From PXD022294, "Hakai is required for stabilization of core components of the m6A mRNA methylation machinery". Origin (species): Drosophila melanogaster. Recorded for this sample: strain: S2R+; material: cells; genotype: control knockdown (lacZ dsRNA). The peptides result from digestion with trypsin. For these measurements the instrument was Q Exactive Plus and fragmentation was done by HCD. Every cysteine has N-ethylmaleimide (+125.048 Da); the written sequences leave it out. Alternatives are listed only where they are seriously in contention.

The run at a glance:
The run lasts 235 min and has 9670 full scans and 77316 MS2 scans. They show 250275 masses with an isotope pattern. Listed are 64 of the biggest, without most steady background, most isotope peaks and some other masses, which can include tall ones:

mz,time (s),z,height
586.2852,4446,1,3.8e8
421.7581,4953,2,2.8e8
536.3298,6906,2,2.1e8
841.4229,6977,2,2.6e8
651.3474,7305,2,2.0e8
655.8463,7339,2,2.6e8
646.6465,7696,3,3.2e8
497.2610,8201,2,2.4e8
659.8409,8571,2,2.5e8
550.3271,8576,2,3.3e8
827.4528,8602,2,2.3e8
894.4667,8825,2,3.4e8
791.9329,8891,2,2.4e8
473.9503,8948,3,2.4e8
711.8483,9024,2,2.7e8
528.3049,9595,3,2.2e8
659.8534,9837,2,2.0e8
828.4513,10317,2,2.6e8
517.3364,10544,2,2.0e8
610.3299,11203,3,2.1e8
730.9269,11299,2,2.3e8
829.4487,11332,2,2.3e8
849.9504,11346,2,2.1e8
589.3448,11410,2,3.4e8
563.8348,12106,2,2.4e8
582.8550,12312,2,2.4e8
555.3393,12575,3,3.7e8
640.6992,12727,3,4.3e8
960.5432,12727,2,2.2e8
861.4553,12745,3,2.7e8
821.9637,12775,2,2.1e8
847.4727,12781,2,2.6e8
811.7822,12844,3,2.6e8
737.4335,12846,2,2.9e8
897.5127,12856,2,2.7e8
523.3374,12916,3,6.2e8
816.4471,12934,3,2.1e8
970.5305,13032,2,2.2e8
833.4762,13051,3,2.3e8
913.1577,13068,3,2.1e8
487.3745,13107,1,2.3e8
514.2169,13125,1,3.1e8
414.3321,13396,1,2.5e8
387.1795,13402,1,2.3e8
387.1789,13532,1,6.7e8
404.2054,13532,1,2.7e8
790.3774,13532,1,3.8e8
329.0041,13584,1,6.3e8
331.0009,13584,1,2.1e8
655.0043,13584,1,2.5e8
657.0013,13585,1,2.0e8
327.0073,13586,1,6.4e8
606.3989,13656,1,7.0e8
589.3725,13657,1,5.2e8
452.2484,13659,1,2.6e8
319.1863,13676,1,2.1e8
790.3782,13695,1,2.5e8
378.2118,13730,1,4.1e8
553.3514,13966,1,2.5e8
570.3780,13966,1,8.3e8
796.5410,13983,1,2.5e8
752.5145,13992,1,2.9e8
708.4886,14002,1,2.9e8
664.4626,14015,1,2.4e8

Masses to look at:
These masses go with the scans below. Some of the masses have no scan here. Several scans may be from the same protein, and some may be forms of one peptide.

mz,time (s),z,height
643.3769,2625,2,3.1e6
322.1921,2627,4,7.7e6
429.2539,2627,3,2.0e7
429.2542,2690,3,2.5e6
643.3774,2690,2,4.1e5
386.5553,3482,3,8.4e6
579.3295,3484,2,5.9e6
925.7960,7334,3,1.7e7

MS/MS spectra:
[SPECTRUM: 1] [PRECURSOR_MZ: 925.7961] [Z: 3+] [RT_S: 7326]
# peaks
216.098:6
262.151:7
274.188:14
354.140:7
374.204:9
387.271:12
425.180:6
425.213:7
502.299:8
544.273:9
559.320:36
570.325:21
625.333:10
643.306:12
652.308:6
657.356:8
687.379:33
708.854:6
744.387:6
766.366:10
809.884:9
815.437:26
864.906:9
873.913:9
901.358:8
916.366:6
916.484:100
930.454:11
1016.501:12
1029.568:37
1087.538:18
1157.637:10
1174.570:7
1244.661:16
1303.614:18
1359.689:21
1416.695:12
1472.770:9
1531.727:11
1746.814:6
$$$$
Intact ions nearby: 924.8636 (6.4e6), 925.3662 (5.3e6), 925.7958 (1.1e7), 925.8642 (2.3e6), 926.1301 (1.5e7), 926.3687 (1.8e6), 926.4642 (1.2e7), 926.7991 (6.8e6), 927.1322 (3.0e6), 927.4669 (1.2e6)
Leading candidate: no confident match

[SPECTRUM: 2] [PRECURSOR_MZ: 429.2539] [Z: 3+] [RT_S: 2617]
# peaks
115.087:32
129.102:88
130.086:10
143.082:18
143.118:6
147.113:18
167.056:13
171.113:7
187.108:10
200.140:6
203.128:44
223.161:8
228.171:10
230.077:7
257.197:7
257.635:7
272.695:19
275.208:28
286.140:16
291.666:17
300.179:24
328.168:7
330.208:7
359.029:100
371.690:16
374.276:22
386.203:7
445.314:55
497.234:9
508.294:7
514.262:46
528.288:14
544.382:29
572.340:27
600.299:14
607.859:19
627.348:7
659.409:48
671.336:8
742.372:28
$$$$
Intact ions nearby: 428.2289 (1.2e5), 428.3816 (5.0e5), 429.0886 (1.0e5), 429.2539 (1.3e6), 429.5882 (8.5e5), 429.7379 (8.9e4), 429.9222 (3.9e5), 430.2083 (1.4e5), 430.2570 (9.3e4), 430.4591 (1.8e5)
Leading candidate: AAKDQIDVAVKK (secure)
From: Bifunctional glutamate/proline--tRNA ligase (GluProRS, P28668)
Fragment matches:
147.113 y1
275.208 y2
374.276 y3
445.314 y4
223.161 y4++
544.382 y5
272.695 y5++
659.409 y6
330.208 y6++
508.294 y9++
572.340 y10++
607.859 y11++
143.082 b2
386.203 b4
514.262 b5
257.635 b5++
627.348 b6
742.372 b7
371.690 b7++
129.102 y1-H2O
130.086 y1-NH3
257.197 y2-H2O
497.234 b5-NH3
115.087 a2
143.118 int(VA-CO)
171.113 int(VA)
200.140 int(AK)
228.171 int(VK)
286.140 int(DVA)

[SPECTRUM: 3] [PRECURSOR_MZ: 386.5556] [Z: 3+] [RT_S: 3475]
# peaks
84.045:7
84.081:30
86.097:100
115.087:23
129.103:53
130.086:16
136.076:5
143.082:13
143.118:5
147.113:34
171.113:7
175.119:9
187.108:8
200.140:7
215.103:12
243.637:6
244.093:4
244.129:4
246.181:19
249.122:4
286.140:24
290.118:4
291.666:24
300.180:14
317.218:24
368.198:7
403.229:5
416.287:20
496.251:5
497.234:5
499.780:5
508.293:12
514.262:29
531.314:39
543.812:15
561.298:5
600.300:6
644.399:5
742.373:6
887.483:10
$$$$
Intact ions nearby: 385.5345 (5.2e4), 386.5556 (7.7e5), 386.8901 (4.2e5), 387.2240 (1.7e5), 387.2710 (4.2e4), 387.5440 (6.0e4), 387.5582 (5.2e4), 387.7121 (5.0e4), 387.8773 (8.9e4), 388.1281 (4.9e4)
Compared with scan 2, this peptide measures about 128.09 Da lighter. The peaks in common include that scan's b2, b5, b7 and y1. Shifted by that mass, divided by the ion's charge: scan 2's y3 to 246.181 (y2 here), y4 to 317.218 (y3 here), y5 to 416.287 (y4 here), y6 to 531.314 (y5 here), y10++ to 508.293 (y9++ here).
Leading candidate: AAKDQIDVAVK (secure)
From: Bifunctional glutamate/proline--tRNA ligase (GluProRS, P28668)
Fragment matches:
147.113 y1
246.181 y2
317.218 y3
416.287 y4
531.314 y5
644.399 y6
887.483 y8
508.293 y9++
543.812 y10++
143.082 b2
514.262 b5
742.373 b7
129.103 y1-H2O
130.086 y1-NH3
499.780 y9-NH3++
496.251 b5-H2O
497.234 b5-NH3
249.122 b5-NH3++
115.087 a2
143.118 int(VA-CO)
171.113 int(VA)
187.108 int(DV-CO)
200.140 int(AK)
215.103 int(DV)
244.093 int(DQ)
244.129 int(KD)
286.140 int(DVA)
84.045 immonium Q-NH3
84.081 immonium K-NH3
86.097 immonium L/I

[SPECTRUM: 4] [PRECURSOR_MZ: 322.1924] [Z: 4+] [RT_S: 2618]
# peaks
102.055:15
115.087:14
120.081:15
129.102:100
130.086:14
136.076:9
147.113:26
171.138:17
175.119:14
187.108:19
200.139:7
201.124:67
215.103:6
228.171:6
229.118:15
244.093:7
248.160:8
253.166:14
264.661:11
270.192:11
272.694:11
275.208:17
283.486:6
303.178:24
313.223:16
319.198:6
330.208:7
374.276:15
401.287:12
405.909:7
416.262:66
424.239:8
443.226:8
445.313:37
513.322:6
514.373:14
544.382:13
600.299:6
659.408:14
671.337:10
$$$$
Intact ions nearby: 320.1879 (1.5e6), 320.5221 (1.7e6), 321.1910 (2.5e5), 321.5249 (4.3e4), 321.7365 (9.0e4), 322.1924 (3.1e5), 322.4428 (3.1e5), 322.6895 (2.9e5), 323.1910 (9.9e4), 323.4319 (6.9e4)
Same neutral mass as scan 2, in a different charge state and at about the same time. Recurring here: that scan's y1, y2, y3, y4, y5, y5++, y6 and y6++.
Leading candidate: AAKDQIDVAVKK (secure)
From: Bifunctional glutamate/proline--tRNA ligase (GluProRS, P28668)
Fragment matches:
147.113 y1
275.208 y2
374.276 y3
445.313 y4
544.382 y5
272.694 y5++
659.408 y6
330.208 y6++
129.102 y1-H2O
130.086 y1-NH3
253.166 b3-H2O
115.087 a2
443.226 int(AKDQ)

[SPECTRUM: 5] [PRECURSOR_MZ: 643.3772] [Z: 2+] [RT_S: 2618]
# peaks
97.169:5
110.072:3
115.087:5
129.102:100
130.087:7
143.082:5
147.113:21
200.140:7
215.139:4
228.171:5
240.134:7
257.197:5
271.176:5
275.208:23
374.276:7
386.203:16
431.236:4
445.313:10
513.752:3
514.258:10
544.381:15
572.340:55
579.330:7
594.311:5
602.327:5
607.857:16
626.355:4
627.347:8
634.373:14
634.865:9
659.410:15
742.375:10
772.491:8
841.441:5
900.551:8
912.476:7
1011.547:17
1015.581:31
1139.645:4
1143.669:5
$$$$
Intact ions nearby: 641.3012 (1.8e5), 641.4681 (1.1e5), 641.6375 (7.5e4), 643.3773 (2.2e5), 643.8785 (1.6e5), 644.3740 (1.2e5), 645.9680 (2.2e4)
Same neutral mass as scan 2, at another charge and at about the same time. Shared peaks include scan 2's y1, y2, y3, y4, y5, y6, y10++ and y11++.
Leading candidate: AAKDQIDVAVKK (secure)
From: Bifunctional glutamate/proline--tRNA ligase (GluProRS, P28668)
Fragment matches:
147.113 y1
275.208 y2
374.276 y3
445.313 y4
544.381 y5
659.410 y6
772.491 y7
900.551 y8
1015.581 y9
1143.669 y10
572.340 y10++
607.857 y11++
143.082 b2
271.176 b3
386.203 b4
514.258 b5
627.347 b6
742.375 b7
841.441 b8
912.476 b9
1011.547 b10
1139.645 b11
129.102 y1-H2O
130.087 y1-NH3
257.197 y2-H2O
115.087 a2
634.373 p-H2O++
634.865 p-NH3++
200.140 int(AK)
228.171 int(VK)

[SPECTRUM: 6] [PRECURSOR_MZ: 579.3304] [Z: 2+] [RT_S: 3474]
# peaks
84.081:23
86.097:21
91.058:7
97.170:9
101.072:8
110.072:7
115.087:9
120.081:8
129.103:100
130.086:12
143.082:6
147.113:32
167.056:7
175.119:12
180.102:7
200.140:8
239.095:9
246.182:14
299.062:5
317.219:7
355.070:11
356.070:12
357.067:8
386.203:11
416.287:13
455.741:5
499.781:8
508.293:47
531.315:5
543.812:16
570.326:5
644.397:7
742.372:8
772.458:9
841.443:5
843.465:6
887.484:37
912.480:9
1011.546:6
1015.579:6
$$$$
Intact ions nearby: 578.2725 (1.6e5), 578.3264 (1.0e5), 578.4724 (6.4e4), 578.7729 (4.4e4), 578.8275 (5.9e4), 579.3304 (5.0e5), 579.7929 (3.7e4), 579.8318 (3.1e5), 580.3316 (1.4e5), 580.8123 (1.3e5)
The same neutral mass as scan 3, in a different charge state and at about the same time. The peaks in common include scan 3's y2, y3, y4, y5, y6, y8, y9++ and y10++.
Leading candidate: AAKDQIDVAVK (secure)
From: Bifunctional glutamate/proline--tRNA ligase (GluProRS, P28668)
Fragment matches:
147.113 y1
246.182 y2
317.219 y3
416.287 y4
531.315 y5
644.397 y6
772.458 y7
887.484 y8
1015.579 y9
508.293 y9++
543.812 y10++
143.082 b2
386.203 b4
742.372 b7
841.443 b8
912.480 b9
1011.546 b10
129.103 y1-H2O
130.086 y1-NH3
499.781 y9-NH3++
115.087 a2
570.326 p-H2O++
200.140 int(AK)
84.081 immonium K-NH3
86.097 immonium L/I
101.072 immonium Q

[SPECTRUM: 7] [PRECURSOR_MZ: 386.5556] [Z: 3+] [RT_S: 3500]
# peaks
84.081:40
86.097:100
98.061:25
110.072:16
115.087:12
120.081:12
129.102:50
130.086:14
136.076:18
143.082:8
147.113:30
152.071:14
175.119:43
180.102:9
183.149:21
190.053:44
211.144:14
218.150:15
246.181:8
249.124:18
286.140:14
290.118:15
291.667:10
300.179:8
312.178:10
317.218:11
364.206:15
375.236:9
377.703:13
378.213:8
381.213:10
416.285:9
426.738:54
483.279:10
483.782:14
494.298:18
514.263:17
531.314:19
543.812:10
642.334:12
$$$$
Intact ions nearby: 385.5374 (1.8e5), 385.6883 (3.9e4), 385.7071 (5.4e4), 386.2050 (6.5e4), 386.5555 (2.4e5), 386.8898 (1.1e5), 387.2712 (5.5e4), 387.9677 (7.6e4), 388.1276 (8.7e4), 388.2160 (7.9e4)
The same precursor as scan 3 and at about the same time. The peaks in common include that scan's b2, b5, y1, y2, y3, y4, y5 and y10++.
Leading candidate: AAKDQIDVAVK (secure)
From: Bifunctional glutamate/proline--tRNA ligase (GluProRS, P28668)
Fragment matches:
147.113 y1
246.181 y2
317.218 y3
416.285 y4
531.314 y5
543.812 y10++
143.082 b2
514.263 b5
129.102 y1-H2O
130.086 y1-NH3
249.124 b5-NH3++
115.087 a2
286.140 int(DVA)
84.081 immonium K-NH3
86.097 immonium L/I

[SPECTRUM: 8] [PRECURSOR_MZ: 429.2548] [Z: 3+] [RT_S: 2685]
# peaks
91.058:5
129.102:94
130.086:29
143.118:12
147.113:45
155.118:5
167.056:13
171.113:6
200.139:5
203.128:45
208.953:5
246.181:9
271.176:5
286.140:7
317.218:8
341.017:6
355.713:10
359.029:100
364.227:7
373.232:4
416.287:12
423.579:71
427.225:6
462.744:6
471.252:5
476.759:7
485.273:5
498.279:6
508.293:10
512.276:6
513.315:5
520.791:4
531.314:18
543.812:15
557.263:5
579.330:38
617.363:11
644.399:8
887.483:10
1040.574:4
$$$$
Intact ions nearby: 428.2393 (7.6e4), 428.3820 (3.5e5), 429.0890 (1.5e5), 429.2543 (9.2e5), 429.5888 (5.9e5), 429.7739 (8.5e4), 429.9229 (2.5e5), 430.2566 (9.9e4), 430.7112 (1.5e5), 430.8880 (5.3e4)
Relative to scan 6, the neutral mass is about 128.10 Da heavier. Shared peaks include that scan's y2, y3, y4, y5, y6, y8, y9++ and y10++. Shifted by that mass: that scan's b2 to 271.176 (b3 here), b9 to 1040.574 (b10 here).
Leading candidate: KAAKDQIDVAVK (secure)
From: Bifunctional glutamate/proline--tRNA ligase (GluProRS, P28668)
Fragment matches:
147.113 y1
246.181 y2
317.218 y3
416.287 y4
531.314 y5
644.399 y6
887.483 y8
508.293 y9++
543.812 y10++
579.330 y11++
200.139 b2
271.176 b3
485.273 b9++
1040.574 b10
520.791 b10++
129.102 y1-H2O
130.086 y1-NH3
427.225 b8-NH3++
476.759 b9-NH3++
512.276 b10-NH3++
423.579 p-NH3+++
143.118 int(VA-CO)
171.113 int(VA)
286.140 int(DVA)

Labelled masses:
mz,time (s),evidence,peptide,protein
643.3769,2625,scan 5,AAKDQIDVAVKK,GluProRS
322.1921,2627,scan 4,AAKDQIDVAVKK,GluProRS
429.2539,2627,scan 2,AAKDQIDVAVKK,GluProRS
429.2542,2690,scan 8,KAAKDQIDVAVK,GluProRS
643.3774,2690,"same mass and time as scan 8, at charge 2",KAAKDQIDVAVK,GluProRS
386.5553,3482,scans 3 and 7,AAKDQIDVAVK,GluProRS
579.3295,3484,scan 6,AAKDQIDVAVK,GluProRS
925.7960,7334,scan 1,unknown,-

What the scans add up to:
- Scans 2, 3, 4, 5, 6, 7 and 8: 3 peptides of Bifunctional glutamate/proline--tRNA ligase (GluProRS, P28668). These scans cover residues 766-778 of its 1714 residues.